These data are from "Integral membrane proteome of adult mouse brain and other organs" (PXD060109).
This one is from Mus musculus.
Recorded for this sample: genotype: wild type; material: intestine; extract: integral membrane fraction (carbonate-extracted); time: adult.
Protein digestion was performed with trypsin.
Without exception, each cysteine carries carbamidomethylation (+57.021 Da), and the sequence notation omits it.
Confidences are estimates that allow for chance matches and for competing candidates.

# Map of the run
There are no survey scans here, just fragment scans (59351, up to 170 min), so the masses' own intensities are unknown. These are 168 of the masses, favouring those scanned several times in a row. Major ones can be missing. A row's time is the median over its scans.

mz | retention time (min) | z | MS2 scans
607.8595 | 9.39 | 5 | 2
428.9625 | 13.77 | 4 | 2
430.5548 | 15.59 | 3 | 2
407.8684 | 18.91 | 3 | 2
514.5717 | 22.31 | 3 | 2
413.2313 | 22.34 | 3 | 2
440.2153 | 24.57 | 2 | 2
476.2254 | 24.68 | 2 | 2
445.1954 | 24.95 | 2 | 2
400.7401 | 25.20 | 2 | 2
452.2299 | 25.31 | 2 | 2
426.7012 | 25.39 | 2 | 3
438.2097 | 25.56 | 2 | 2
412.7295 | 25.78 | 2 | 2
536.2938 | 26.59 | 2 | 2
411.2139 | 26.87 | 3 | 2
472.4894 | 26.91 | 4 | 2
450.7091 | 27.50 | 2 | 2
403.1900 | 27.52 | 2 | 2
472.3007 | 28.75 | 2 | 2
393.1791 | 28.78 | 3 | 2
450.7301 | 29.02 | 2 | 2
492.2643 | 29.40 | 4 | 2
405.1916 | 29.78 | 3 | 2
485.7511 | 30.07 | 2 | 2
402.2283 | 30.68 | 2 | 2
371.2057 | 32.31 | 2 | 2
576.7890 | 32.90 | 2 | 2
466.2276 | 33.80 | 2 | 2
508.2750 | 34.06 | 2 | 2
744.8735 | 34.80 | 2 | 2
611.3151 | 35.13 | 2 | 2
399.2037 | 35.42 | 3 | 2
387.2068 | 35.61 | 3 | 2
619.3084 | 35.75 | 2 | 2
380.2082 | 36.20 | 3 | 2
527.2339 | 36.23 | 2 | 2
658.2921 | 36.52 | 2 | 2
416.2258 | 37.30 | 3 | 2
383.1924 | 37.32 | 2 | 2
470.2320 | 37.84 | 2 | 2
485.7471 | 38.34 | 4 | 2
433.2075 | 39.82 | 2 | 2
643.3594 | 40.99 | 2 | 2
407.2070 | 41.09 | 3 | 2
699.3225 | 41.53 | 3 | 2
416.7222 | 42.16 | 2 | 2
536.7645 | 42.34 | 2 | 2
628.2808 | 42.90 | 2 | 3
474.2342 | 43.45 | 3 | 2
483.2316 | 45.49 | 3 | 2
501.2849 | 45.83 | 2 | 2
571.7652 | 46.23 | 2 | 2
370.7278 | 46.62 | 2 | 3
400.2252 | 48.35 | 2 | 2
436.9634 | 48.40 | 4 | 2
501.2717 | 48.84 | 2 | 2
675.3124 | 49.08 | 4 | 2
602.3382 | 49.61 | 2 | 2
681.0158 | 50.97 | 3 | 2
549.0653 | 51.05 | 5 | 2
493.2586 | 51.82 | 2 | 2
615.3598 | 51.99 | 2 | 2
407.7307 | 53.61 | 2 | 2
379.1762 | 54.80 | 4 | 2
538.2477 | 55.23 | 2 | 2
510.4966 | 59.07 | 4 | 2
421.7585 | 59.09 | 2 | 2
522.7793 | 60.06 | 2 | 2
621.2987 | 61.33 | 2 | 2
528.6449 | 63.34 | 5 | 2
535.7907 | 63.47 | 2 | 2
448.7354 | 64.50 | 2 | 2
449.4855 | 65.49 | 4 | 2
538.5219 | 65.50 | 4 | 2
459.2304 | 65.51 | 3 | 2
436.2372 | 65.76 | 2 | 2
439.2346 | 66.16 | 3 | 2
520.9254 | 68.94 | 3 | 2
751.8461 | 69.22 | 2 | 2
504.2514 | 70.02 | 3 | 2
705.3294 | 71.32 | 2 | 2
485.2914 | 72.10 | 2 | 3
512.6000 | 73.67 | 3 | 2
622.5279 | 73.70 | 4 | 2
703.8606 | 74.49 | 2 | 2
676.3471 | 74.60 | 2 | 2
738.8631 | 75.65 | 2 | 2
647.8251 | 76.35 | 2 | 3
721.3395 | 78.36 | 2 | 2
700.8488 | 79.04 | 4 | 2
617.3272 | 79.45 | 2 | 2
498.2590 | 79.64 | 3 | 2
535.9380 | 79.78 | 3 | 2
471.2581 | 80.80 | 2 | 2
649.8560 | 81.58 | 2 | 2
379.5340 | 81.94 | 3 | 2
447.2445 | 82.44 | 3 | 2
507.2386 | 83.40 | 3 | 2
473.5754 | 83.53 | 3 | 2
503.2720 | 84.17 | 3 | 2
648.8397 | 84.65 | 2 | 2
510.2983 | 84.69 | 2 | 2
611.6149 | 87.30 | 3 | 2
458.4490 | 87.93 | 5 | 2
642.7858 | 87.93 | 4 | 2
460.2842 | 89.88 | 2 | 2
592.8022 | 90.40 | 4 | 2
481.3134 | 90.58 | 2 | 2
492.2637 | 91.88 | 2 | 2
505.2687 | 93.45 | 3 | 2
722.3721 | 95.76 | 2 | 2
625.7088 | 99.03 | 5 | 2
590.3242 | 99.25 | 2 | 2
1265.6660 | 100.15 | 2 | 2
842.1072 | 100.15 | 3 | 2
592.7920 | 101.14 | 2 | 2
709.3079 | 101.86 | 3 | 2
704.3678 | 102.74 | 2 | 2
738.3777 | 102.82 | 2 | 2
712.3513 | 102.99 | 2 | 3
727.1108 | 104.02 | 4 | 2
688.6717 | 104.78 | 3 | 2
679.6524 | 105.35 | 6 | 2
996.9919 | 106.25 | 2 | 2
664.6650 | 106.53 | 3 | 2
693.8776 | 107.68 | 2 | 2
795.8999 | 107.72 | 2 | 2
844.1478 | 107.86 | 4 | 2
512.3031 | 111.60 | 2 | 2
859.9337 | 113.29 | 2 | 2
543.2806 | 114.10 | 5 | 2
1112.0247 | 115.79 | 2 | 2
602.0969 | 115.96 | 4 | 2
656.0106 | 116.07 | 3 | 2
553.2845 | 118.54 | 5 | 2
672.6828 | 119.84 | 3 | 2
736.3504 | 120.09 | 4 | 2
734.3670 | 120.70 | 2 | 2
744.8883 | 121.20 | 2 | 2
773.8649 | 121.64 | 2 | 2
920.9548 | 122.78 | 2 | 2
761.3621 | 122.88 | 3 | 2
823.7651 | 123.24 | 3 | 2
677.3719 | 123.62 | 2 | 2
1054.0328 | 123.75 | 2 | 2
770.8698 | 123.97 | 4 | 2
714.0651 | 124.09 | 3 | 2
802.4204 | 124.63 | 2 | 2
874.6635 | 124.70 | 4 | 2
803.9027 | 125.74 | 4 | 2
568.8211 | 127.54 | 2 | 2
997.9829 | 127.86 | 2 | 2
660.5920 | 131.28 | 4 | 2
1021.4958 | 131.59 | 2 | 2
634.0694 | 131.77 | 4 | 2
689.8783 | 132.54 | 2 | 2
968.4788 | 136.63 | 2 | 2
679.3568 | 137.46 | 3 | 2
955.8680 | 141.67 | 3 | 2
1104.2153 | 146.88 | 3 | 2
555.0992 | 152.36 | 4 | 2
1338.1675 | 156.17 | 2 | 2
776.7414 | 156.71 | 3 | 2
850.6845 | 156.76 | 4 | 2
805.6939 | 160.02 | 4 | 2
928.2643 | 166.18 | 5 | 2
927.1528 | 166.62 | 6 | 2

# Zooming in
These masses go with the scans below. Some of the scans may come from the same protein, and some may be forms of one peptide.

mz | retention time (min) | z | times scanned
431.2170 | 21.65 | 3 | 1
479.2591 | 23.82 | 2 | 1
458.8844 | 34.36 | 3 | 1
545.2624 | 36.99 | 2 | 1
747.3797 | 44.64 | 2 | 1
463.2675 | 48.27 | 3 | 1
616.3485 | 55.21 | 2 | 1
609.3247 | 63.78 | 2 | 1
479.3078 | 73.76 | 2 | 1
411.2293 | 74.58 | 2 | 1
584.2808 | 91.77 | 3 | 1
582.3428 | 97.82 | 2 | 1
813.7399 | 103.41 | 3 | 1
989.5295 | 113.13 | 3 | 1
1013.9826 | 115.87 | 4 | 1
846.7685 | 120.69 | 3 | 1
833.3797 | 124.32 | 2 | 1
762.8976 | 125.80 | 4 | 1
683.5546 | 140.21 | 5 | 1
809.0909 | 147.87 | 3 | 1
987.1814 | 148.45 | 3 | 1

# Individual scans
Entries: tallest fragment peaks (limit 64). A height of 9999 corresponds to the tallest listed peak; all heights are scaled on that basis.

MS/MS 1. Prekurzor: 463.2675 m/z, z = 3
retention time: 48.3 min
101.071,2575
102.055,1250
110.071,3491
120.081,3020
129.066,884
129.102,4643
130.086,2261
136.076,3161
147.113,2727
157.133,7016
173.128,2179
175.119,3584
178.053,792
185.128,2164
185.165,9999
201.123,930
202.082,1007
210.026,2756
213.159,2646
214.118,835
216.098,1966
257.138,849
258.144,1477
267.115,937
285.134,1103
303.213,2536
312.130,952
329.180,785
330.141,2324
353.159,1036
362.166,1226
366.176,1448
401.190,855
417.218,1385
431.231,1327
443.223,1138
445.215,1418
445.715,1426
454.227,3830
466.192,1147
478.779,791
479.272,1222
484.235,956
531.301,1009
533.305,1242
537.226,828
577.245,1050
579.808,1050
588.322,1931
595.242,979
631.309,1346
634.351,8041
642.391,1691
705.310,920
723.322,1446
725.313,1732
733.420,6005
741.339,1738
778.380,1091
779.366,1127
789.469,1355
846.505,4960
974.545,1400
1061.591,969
What each peak is:
175.119 y_1
303.213 y_2
533.305 y_4
634.351 y_5
733.420 y_6
846.505 y_7
1061.591 y_9
531.301 y_9^2
588.322 y_10^2
213.159 b_2
478.779 y_8-H2O^2
479.272 y_8-NH3^2
579.808 y_10-NH3^2
185.165 a_2
312.130 int NSQ-H2O
329.180 int SQL
330.141 int NSQ
443.223 int NSQL
101.071 Q immonium
102.055 E immonium
Best candidate: LVNSQLVTTEKR
Chance of being right: 0.99

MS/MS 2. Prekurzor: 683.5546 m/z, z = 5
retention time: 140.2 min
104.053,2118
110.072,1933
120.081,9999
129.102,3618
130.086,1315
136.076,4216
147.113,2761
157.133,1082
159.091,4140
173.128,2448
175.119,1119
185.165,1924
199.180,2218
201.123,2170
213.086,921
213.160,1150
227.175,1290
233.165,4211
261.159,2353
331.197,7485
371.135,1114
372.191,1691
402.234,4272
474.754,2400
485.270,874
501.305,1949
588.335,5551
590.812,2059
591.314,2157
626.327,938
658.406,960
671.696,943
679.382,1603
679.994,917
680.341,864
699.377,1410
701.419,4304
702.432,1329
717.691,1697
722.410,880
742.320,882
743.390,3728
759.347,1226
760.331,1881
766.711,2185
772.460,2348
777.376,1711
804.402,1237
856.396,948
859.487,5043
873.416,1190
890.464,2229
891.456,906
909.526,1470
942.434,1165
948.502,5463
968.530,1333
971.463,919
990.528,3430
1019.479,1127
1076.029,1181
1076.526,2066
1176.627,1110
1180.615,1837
What each peak is:
147.113 y_1
658.406 y_5
968.530 y_7
1180.615 y_9
590.812 y_9^2
626.327 y_10^2
1019.479 y_16^2
679.994 y_16^3
1076.029 y_17^2
717.691 y_17^3
766.711 y_18^3
804.402 y_19^3
213.160 b_2
777.376 b_7
890.464 b_8
129.102 y_1-H2O
130.086 y_1-NH3
185.165 a_2
759.347 int PDFYHV
110.072 H immonium
120.081 F immonium
136.076 Y immonium
591.314 y_9^2 M+1
1076.526 y_17^2 M+1
Best candidate: VLQDYTGLILFLEEDHYLAPDFYHVFKK
Chance of being right: 0.90
Likely interfering peptide: DSWNSGIISVMSALSVAPSK, charge 3, m/z 683.68; its peaks: y_3 331.197, y_4 402.234, y_5 501.305, y_6 588.335, y_7 701.419, b_7 760.331, y_8 772.460, y_9 859.487, y_10 990.528, y_12 1176.627

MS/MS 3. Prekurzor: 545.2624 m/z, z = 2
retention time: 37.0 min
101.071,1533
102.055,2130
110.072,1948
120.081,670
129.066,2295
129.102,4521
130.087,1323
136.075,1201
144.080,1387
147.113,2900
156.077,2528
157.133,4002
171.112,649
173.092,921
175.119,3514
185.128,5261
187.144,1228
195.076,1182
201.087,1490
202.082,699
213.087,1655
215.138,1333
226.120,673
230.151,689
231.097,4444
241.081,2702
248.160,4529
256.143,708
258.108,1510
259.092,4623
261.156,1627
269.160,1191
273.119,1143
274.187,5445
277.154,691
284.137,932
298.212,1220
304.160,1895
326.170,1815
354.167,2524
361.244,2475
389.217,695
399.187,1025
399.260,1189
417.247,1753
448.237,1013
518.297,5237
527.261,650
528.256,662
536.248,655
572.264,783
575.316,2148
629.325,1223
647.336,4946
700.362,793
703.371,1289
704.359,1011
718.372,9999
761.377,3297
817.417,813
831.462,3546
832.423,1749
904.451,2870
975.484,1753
What each peak is:
175.119 y_1
304.160 y_2
704.359 y_6
761.377 y_7
832.423 y_8
129.066 b_2
258.108 b_3
572.264 b_7
101.071 a_2
536.248 p-H2O^2
102.055 E immonium
Best candidate: GAEAGSVVDER
Chance of being right: 0.90
Likely interfering peptide: IASNQSVDVR, charge 2, m/z 544.79; its peaks: b_2 185.128, y_2 274.187, y_3 389.217, y_5 575.316, b_7 700.362, y_6 703.371, y_7 817.417, y_8 904.451, y_9 975.484

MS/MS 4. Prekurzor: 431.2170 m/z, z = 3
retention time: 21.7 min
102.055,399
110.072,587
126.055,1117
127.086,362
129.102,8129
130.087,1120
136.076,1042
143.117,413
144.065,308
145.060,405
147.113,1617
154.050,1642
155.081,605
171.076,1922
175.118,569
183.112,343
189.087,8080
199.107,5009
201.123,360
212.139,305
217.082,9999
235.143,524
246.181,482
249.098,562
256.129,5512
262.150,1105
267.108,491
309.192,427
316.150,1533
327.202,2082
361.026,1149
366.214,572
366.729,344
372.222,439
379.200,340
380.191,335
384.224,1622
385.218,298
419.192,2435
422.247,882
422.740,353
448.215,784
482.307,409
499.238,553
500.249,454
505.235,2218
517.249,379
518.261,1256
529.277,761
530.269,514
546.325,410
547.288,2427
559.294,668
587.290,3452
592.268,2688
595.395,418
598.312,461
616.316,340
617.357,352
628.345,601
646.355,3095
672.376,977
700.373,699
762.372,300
What each peak is:
175.118 y_1
262.150 y_2
448.215 y_4
505.235 y_5
592.268 y_6
762.372 y_8
530.269 b_6
587.290 b_7
700.373 b_8
559.294 a_7
672.376 a_8
102.055 E immonium
Best candidate: RSGATGGLSGGESR
Chance of being right: 0.90
Likely interfering peptide: EHLHVVK, charge 2, m/z 431.25; its peaks: y_1 147.113, y_2 246.181, b_2 267.108, b_3 380.191, y_4 482.307, b_4 517.249, y_5 595.395, b_5 616.316

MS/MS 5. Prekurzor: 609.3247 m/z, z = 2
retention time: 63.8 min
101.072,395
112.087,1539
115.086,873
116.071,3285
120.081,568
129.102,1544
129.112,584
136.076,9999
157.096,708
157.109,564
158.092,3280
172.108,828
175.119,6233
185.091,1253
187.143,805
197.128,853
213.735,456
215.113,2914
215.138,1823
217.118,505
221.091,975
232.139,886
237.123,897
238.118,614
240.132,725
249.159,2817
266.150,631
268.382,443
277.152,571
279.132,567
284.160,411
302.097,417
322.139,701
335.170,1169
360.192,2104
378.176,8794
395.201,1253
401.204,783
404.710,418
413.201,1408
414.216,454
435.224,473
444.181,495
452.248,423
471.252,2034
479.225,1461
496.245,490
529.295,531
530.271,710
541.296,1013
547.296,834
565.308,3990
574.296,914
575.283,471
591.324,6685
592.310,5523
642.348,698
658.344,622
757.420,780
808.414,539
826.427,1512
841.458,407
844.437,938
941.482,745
What each peak is:
116.071 y_1
217.118 y_2
401.204 y_4
529.295 y_5
658.344 y_6
757.420 y_7
844.437 y_8
941.482 y_9
471.252 y_9^2
277.152 b_2
826.427 y_8-H2O
414.216 y_8-NH3^2
249.159 a_2
266.150 int PSV-H2O
284.160 int PSV
413.201 int PSVE
541.296 int PSVEK
136.076 Y immonium
Best candidate: LYPSVEKPSTP
Chance of being right: 0.99

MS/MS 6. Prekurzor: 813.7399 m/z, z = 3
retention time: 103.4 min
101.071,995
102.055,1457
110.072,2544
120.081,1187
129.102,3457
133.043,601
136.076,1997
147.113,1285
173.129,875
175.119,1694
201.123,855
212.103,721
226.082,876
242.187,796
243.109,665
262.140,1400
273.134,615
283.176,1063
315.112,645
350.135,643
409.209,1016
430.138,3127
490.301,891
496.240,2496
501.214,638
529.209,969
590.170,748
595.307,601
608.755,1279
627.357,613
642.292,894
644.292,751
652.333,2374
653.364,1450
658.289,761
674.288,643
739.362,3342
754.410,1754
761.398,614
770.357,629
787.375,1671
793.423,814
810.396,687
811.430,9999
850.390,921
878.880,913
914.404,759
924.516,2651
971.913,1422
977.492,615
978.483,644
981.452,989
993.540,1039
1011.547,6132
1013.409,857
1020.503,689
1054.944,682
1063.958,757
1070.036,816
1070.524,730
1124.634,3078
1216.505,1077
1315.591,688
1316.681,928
What each peak is:
175.119 y_1
490.301 y_4
653.364 y_5
754.410 y_6
811.430 y_7
924.516 y_8
1011.547 y_9
1124.634 y_10
242.187 b_2
627.357 b_5
787.375 b_6
1216.505 b_10
608.755 b_10^2
1315.591 b_11
658.289 b_11^2
793.423 y_7-H2O
993.540 y_9-H2O
770.357 b_6-NH3
173.129 int LS-CO
201.123 int LS
315.112 int CPG
430.138 int PGCD
529.209 int PGCDV
642.292 int PGCDVL
101.071 Q immonium
102.055 E immonium
133.043 C(cam) immonium
136.076 Y immonium
Best candidate: LKQQECPGCDVLSLGTYTTIR
Chance of being right: 0.99
Likely interfering peptide: M[Oxidation]TVAHMWFDNQIHEADTTENQSGVSFDK, charge 4, m/z 814.36; its peaks: y_1 147.113, y_2 262.140, y_3 409.209, y_4 496.240, y_5 595.307, y_6 652.333, y_7 739.362

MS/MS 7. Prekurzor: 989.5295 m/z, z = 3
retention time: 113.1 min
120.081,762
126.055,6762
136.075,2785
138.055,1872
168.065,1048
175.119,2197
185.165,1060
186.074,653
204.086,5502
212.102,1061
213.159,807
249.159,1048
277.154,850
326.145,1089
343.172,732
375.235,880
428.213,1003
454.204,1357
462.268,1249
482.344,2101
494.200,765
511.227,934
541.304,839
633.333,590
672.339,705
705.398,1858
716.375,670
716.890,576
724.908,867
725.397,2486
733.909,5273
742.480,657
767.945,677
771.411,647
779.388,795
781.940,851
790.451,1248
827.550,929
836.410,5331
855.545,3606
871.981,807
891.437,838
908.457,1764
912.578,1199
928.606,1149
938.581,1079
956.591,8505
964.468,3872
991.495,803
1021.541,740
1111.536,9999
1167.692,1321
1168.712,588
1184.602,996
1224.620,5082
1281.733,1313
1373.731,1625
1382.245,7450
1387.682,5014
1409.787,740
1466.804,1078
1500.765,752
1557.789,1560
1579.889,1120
What each peak is: none
Best candidate: no reliable match

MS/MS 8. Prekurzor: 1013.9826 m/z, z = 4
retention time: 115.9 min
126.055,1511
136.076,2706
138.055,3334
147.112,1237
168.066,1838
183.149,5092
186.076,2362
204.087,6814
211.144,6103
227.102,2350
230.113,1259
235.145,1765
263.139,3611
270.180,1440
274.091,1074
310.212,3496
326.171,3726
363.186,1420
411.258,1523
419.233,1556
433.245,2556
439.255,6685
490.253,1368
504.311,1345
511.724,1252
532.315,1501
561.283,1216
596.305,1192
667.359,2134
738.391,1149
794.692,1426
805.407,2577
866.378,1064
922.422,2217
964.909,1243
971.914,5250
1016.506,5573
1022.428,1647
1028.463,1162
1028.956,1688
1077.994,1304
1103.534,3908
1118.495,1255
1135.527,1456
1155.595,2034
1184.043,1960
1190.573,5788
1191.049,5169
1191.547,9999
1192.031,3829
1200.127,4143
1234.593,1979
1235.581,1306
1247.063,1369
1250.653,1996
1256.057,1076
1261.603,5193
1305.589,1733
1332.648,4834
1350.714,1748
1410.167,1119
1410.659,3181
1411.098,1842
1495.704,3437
What each peak is: none
Best candidate: no peptide assigned

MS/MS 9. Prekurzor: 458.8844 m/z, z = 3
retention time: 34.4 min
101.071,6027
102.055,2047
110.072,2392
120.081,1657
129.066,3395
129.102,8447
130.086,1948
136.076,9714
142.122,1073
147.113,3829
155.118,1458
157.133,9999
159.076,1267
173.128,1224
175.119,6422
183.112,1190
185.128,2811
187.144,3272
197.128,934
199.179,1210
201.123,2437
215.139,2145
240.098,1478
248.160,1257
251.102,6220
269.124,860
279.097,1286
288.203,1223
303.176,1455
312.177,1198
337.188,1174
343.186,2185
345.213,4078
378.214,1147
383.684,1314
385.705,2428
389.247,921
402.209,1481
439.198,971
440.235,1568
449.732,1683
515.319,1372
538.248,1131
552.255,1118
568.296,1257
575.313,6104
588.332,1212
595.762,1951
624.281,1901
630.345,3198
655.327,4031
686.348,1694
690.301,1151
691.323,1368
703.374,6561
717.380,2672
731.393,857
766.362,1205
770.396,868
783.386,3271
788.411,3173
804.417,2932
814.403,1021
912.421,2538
What each peak is:
175.119 y_1
312.177 y_2
440.235 y_3
568.296 y_4
655.327 y_5
783.386 y_6
912.421 y_7
538.248 y_8^2
595.762 y_9^2
185.128 b_2
766.362 y_6-NH3
383.684 y_6-NH3^2
157.133 a_2
101.071 Q immonium
102.055 E immonium
110.072 H immonium
136.076 Y immonium
Best candidate: ALDYEQSQQHR
Chance of being right: 0.99

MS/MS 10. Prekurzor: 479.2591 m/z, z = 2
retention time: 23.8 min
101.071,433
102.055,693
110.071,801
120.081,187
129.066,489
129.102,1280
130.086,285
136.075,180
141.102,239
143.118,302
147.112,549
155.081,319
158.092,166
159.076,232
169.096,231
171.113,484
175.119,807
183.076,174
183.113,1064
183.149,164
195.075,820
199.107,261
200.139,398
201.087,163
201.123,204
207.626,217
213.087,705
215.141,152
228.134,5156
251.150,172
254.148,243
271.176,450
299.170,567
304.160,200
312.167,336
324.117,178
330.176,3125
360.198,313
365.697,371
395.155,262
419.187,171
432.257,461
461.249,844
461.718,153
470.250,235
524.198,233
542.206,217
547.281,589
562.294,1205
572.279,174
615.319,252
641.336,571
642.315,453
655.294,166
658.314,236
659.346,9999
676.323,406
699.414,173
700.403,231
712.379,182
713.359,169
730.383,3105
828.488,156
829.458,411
What each peak is: none
Best candidate: unknown

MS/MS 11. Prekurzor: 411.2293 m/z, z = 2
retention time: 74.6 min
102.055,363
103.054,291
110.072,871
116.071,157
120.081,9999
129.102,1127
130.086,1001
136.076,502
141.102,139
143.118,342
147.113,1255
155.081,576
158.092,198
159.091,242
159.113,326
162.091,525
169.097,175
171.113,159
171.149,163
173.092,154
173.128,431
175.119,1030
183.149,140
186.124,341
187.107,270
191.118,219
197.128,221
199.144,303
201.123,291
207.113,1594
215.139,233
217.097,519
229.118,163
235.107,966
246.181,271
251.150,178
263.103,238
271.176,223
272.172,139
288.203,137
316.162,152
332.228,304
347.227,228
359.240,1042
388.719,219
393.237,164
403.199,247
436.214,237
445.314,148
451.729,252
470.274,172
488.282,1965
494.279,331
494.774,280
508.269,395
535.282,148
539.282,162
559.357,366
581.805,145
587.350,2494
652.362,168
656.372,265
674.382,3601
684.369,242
What each peak is:
175.119 y_1
288.203 y_2
359.240 y_3
488.282 y_4
587.350 y_5
674.382 y_6
235.107 b_2
158.092 y_1-NH3
271.176 y_2-NH3
470.274 y_4-H2O
656.372 y_6-H2O
217.097 b_2-H2O
316.162 b_3-H2O
207.113 a_2
159.113 int SV-CO
169.097 int SV-H2O
187.107 int SV
201.123 int VE-CO
229.118 int VE
102.055 E immonium
120.081 F immonium
Best candidate: FSVEALR
Chance of being right: 0.99

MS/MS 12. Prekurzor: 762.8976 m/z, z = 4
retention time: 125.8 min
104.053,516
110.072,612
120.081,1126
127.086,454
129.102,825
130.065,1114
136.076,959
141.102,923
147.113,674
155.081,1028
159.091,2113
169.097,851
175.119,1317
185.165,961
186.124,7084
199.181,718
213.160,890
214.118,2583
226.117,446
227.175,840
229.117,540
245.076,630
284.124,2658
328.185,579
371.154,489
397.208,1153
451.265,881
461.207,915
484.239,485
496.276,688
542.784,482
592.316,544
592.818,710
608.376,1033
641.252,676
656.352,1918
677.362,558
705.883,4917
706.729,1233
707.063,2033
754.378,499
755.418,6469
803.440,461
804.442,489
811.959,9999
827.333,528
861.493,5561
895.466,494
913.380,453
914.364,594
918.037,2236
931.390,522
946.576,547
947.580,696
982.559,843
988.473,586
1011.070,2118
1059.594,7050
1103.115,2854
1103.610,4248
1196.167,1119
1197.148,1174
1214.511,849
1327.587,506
What each peak is:
175.119 y_1
451.265 y_3
677.362 y_5
542.784 y_8^2
592.316 y_9^2
656.352 y_10^2
705.883 y_11^2
755.418 y_12^2
811.959 y_13^2
861.493 y_14^2
918.037 y_15^2
982.559 y_16^2
1011.070 y_17^2
1059.594 y_18^2
706.729 y_18^3
1103.115 y_19^2
214.118 b_2
931.390 b_9
1214.511 b_12
1327.587 b_13
803.440 y_13-NH3^2
641.252 b_7-NH3
827.333 b_8-NH3
913.380 b_9-H2O
914.364 b_9-NH3
186.124 a_2
127.086 int PG-CO
155.081 int PG
185.165 int LV-CO
213.160 int LV
284.124 int PGE
371.154 int SPGE
397.208 int PGEL
496.276 int PGELV
110.072 H immonium
136.076 Y immonium
159.091 W immonium
592.818 y_9^2 M+1
707.063 y_18^3 M+1
1103.610 y_19^2 M+1
Best candidate: NVGNDGTWSPGELVLVVQVHNRPEYLR
Chance of being right: 0.99

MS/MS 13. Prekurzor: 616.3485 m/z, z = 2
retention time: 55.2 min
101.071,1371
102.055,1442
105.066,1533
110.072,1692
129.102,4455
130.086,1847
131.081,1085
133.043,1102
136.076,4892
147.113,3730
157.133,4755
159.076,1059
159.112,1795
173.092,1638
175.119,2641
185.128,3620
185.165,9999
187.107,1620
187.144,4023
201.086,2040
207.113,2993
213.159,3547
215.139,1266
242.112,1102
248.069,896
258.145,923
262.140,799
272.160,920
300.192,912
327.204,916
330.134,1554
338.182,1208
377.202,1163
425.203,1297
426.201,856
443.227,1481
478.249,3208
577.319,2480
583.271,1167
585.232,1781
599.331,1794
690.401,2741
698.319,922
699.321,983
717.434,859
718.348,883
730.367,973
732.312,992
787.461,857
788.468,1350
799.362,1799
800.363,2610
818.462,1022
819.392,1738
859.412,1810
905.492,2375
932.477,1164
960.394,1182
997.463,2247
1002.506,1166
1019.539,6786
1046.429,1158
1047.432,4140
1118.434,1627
Compared with scan 1, the neutral mass is about 156.10 Da lighter. Shared peaks include that scan's b_2. Shifted by that mass: that scan's y_2 to 147.113 (y_1 here), y_4 to 377.202 (y_3 here), y_5 to 478.249 (y_4 here), y_6 to 577.319 (y_5 here), y_7 to 690.401 (y_6 here).
What each peak is:
147.113 y_1
377.202 y_3
478.249 y_4
577.319 y_5
690.401 y_6
818.462 y_7
905.492 y_8
1019.539 y_9
213.159 b_2
327.204 b_3
129.102 y_1-H2O
130.086 y_1-NH3
258.145 y_2-H2O
1002.506 y_9-NH3
185.165 a_2
443.227 int NSQL
101.071 Q immonium
102.055 E immonium
Best candidate: LVNSQLVTTEK
Chance of being right: 0.99
Likely interfering peptide: LASCTLCYDK, charge 2, m/z 615.78; its peaks: b_2 185.128, y_2 262.140, b_3 272.160, y_3 425.203, y_4 585.232, y_5 698.319, y_6 799.362, y_8 1046.429

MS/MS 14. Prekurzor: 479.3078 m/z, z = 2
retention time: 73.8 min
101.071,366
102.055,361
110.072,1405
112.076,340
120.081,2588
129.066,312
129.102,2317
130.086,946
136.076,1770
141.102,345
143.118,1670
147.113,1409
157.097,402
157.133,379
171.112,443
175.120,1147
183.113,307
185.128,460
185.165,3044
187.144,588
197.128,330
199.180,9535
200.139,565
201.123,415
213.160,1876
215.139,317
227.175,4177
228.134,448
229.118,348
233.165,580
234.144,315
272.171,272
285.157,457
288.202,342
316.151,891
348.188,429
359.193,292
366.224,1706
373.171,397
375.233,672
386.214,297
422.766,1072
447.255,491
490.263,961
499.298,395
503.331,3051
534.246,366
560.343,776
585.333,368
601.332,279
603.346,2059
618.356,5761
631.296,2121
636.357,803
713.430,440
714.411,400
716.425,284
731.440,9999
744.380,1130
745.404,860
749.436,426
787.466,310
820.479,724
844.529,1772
What each peak is:
147.113 y_1
503.331 y_4
618.356 y_5
731.440 y_6
366.224 y_6^2
844.529 y_7
422.766 y_7^2
227.175 b_2
129.102 y_1-H2O
130.086 y_1-NH3
601.332 y_5-NH3
713.430 y_6-H2O
714.411 y_6-NH3
199.180 a_2
183.113 int SL-H2O
201.123 int SL
229.118 int ID
316.151 int IDS
Best candidate: LLIDSLRK
Chance of being right: 0.90

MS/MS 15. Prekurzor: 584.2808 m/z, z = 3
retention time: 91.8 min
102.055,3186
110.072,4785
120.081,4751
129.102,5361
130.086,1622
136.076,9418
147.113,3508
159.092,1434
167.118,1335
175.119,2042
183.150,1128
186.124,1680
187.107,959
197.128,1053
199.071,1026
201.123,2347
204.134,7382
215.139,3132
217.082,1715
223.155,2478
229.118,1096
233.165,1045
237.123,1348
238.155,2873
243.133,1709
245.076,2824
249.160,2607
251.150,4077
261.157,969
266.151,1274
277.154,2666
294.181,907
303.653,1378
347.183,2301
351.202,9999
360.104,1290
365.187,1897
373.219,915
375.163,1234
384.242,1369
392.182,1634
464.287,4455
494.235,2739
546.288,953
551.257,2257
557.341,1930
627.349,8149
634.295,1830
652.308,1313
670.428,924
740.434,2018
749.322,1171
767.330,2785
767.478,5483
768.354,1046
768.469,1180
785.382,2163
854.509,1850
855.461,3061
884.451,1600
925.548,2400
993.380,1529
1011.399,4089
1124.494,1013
What each peak is:
147.113 y_1
204.134 y_2
351.202 y_3
464.287 y_4
627.349 y_5
740.434 y_6
855.461 y_7
251.150 b_2
494.235 b_4
551.257 b_5
652.308 b_6
767.330 b_7
1011.399 b_9
1124.494 b_10
129.102 y_1-H2O
130.086 y_1-NH3
186.124 y_2-H2O
187.107 y_2-NH3
347.183 b_3-H2O
634.295 b_6-H2O
749.322 b_7-H2O
375.163 b_7-H2O^2
223.155 a_2
199.071 int TD-H2O
201.123 int DI-CO
217.082 int TD
229.118 int DI
245.076 int DE
249.160 int IY-CO
277.154 int IY
360.104 int DED
392.182 int DIY
102.055 E immonium
110.072 H immonium
120.081 F immonium
136.076 Y immonium
Best candidate: HLNEGTDEDIYLFGK
Chance of being right: 0.99
Likely interfering peptide: ELASPLALTPR, charge 2, m/z 584.34; its peaks: y_1 175.119, b_2 243.133, y_3 373.219, y_5 557.341, y_6 670.428, y_7 767.478, y_8 854.509, y_9 925.548

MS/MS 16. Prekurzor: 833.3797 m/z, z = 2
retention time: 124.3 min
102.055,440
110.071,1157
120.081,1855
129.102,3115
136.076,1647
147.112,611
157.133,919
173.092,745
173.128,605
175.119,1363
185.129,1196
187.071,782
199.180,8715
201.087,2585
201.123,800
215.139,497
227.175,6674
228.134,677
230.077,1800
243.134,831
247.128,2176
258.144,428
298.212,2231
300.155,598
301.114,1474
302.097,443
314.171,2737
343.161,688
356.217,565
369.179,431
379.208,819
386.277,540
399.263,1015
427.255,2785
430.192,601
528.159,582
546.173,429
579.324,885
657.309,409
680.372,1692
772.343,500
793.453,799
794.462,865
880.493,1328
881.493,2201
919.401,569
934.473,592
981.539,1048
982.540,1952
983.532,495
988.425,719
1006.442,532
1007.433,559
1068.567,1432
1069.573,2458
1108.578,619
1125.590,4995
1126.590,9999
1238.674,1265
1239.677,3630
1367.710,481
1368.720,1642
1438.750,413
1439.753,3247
What each peak is:
247.128 y_2
227.175 b_2
356.217 b_3
657.309 b_6
772.343 b_7
919.401 b_8
1006.442 b_9
300.155 y_3-H2O
988.425 b_9-H2O
199.180 a_2
301.114 int NDA
302.097 int EDG
343.161 int LND
430.192 int SLND
102.055 E immonium
120.081 F immonium
Best candidate: LLEDGEDFSLNDALD
Chance of being right: 0.99

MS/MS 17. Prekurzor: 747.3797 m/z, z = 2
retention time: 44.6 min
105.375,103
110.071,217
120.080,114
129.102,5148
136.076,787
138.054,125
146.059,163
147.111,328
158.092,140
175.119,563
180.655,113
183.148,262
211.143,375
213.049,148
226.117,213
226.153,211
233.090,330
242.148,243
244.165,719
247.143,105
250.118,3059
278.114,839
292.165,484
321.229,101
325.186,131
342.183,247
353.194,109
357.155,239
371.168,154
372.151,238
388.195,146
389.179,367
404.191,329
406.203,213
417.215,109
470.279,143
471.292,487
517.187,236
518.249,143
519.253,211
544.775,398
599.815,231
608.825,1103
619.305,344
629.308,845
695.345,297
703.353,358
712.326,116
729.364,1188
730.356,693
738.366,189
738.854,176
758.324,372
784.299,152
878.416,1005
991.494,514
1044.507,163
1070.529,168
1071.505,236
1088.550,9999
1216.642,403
What each peak is:
175.119 y_1
417.215 y_4
619.305 y_6
878.416 y_8
991.494 y_9
1088.550 y_10
544.775 y_10^2
1216.642 y_11
608.825 y_11^2
278.114 b_2
406.203 b_3
158.092 y_1-NH3
1070.529 y_10-H2O
1071.505 y_10-NH3
599.815 y_11-H2O^2
388.195 b_3-H2O
389.179 b_3-NH3
729.364 b_6-H2O
730.356 b_6-NH3
250.118 a_2
738.366 p-H2O^2
738.854 p-NH3^2
183.148 int PI-CO
211.143 int PI
226.153 int KP
292.165 int YK
342.183 int PIM
470.279 int KPIM
136.076 Y immonium
Best candidate: NYKPIMQTTGNAR
Chance of being right: 0.99

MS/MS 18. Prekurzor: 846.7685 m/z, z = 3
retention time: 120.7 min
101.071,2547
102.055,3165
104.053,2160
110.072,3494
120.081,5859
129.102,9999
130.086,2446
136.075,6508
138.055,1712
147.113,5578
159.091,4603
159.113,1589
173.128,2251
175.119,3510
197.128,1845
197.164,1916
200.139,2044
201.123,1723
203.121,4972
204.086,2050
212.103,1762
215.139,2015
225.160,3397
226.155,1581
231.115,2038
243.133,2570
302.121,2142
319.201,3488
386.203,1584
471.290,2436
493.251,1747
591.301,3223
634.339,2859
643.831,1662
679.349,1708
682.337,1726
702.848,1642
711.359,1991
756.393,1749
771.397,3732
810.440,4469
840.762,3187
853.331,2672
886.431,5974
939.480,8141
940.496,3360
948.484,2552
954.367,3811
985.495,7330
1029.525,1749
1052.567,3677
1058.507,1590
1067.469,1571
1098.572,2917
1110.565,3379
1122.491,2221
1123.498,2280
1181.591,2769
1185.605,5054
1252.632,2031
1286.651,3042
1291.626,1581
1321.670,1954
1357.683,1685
What each peak is:
147.113 y_1
319.201 y_3
634.339 y_6
771.397 y_7
386.203 y_7^2
886.431 y_8
985.495 y_9
493.251 y_9^2
1098.572 y_10
1185.605 y_11
1286.651 y_12
643.831 y_12^2
1357.683 y_13
679.349 y_13^2
226.155 b_2
711.359 b_6
810.440 b_7
939.480 b_8
1052.567 b_9
1181.591 b_10
591.301 b_10^2
1252.632 b_11
1110.565 b_20^2
129.102 y_1-H2O
130.086 y_1-NH3
200.139 y_2-H2O
201.123 y_2-NH3
840.762 p-H2O^3
212.103 int PN
215.139 int EL-CO
243.133 int EL
682.337 int PNEELV
102.055 E immonium
110.072 H immonium
Best candidate: KPNEELVELEATSIVDHSLDTAK
Chance of being right: 0.99

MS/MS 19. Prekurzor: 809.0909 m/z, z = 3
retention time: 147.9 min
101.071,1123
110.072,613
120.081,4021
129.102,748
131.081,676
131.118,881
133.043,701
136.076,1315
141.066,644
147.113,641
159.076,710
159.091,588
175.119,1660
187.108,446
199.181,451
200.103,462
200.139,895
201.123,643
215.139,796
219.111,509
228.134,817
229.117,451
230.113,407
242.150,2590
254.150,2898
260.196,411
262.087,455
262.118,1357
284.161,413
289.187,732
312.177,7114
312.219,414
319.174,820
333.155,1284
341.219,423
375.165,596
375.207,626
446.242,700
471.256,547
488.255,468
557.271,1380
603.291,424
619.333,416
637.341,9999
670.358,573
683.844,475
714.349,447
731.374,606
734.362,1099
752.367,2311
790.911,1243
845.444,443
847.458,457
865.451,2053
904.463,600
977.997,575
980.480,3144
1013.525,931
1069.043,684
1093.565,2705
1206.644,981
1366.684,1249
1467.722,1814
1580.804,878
What each peak is:
175.119 y_1
312.177 y_2
637.341 y_5
319.174 y_5^2
752.367 y_6
865.451 y_7
980.480 y_8
1093.565 y_9
1206.644 y_10
1366.684 y_11
683.844 y_11^2
1467.722 y_12
734.362 y_12^2
1580.804 y_13
790.911 y_13^2
847.458 y_14^2
904.463 y_15^2
977.997 y_16^2
1013.525 y_17^2
159.076 b_2
471.256 b_5
845.444 b_8
619.333 y_5-H2O
1069.043 y_18-NH3^2
141.066 b_2-H2O
254.150 b_3-H2O
714.349 b_7-H2O
131.081 a_2
200.103 int QA
200.139 int NI-CO
201.123 int LD-CO
215.139 int TL
219.111 int AF
228.134 int NI
229.117 int LD
242.150 int LQ
262.087 int TC
262.118 int FN
333.155 int AFN
341.219 int NIL
446.242 int AFNI
488.255 int ILTC
101.071 Q immonium
110.072 H immonium
120.081 F immonium
133.043 C(cam) immonium
Best candidate: GTLQAFNILTCLLDLDPLDHR
Chance of being right: 0.99

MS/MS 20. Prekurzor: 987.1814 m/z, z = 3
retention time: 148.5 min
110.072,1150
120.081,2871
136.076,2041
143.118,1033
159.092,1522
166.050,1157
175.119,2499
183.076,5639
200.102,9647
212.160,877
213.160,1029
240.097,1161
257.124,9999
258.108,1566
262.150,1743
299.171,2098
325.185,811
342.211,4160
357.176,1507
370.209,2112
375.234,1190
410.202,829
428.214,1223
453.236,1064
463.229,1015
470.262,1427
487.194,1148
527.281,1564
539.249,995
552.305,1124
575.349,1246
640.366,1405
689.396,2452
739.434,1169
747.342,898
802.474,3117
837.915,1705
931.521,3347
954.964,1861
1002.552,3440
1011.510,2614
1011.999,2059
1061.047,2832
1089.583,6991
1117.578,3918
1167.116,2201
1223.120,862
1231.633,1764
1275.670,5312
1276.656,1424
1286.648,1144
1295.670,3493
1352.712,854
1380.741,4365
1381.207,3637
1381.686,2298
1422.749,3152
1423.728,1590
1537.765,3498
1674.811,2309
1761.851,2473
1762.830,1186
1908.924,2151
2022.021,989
What each peak is:
175.119 y_1
262.150 y_2
375.234 y_3
575.349 y_5
689.396 y_6
802.474 y_7
931.521 y_8
1002.552 y_9
1089.583 y_10
1275.670 y_11
1537.765 y_13
1674.811 y_14
837.915 y_14^2
1761.851 y_15
1908.924 y_16
954.964 y_16^2
2022.021 y_17
1011.510 y_17^2
1061.047 y_18^2
1117.578 y_19^2
1167.116 y_20^2
1231.633 y_21^2
1295.670 y_22^2
1380.741 y_24^2
200.102 b_2
257.124 b_3
370.209 b_4
1422.749 b_13
1223.120 y_21-NH3^2
1286.648 y_22-H2O^2
183.076 b_2-NH3
240.097 b_3-NH3
342.211 a_4
213.160 int VL
258.108 int QE
299.171 int QGI
357.176 int QEV
428.214 int GIQE
470.262 int IQEV
487.194 int FSHD
110.072 H immonium
120.081 F immonium
159.092 W immonium
Best candidate: AQGIQEVLVIFSHDFWSAEINSLISR
Chance of being right: 0.99

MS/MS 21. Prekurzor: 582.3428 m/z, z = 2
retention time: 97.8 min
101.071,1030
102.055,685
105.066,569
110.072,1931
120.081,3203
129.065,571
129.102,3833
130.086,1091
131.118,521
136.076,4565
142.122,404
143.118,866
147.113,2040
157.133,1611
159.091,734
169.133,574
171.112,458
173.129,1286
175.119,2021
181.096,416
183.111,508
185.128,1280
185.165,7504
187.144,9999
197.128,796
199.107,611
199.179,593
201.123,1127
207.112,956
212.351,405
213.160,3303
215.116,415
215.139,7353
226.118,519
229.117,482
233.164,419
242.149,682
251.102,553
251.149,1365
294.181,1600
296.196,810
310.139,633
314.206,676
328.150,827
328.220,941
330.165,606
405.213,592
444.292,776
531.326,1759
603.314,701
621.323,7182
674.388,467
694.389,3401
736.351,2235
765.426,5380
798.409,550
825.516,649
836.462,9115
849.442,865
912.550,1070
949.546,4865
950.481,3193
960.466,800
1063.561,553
What each peak is:
175.119 y_1
444.292 y_4
531.326 y_5
694.389 y_6
765.426 y_7
836.462 y_8
949.546 y_9
215.139 b_2
328.220 b_3
197.128 b_2-H2O
187.144 a_2
157.133 int IA-CO
185.128 int IA
185.165 int VL-CO
213.160 int VL
251.102 int YS
136.076 Y immonium
Best candidate: TLIAAYSGVLR
Chance of being right: 0.99

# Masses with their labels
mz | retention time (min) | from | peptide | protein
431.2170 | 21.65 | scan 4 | RSGATGGLSGGESR | Cenpv
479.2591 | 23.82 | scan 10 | no label | -
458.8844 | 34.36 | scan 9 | ALDYEQSQQHR | Fat1
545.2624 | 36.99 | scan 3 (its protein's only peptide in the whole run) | GAEAGSVVDER | Fkrp (rests on one peptide)
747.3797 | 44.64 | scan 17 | NYKPIMQTTGNAR | Nceh1
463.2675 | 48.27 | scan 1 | LVNSQLVTTEKR | St6gal1
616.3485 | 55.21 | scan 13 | LVNSQLVTTEK | St6gal1
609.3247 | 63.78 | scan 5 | LYPSVEKPSTP | Mtfp1
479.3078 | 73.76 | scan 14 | LLIDSLRK | Mgat2
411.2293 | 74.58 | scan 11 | FSVEALR | St6gal1
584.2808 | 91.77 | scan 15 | HLNEGTDEDIYLFGK | St6gal1
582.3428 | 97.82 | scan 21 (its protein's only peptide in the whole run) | TLIAAYSGVLR | Dgat2 (rests on one peptide)
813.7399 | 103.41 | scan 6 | LKQQECPGCDVLSLGTYTTIR | Mgat2
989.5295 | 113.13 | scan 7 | no label | -
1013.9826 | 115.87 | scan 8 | no label | -
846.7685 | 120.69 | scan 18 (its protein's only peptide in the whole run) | KPNEELVELEATSIVDHSLDTAK | Cox10 (rests on one peptide)
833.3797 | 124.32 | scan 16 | LLEDGEDFSLNDALD | Krt18 (or a close relative)
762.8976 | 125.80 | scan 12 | NVGNDGTWSPGELVLVVQVHNRPEYLR | Mgat2
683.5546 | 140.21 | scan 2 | VLQDYTGLILFLEEDHYLAPDFYHVFKK | Mgat2
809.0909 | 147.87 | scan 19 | GTLQAFNILTCLLDLDPLDHR | Mical2
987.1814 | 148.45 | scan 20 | AQGIQEVLVIFSHDFWSAEINSLISR | Mgat2

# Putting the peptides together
- Scans 1, 11, 13 and 15: 4 peptides of Beta-galactoside alpha-2,6-sialyltransferase 1 (St6gal1, Q64685). These scans cover residues 132-138, 228-239 and 378-392 of its 403 residues.
- Scans 2, 6, 12, 14 and 20: 5 peptides of Alpha-1,6-mannosyl-glycoprotein 2-beta-N-acetylglucosaminyltransferase (Mgat2, Q921V5). These scans cover residues 101-161, 242-269 and 273-293 of its 442 residues.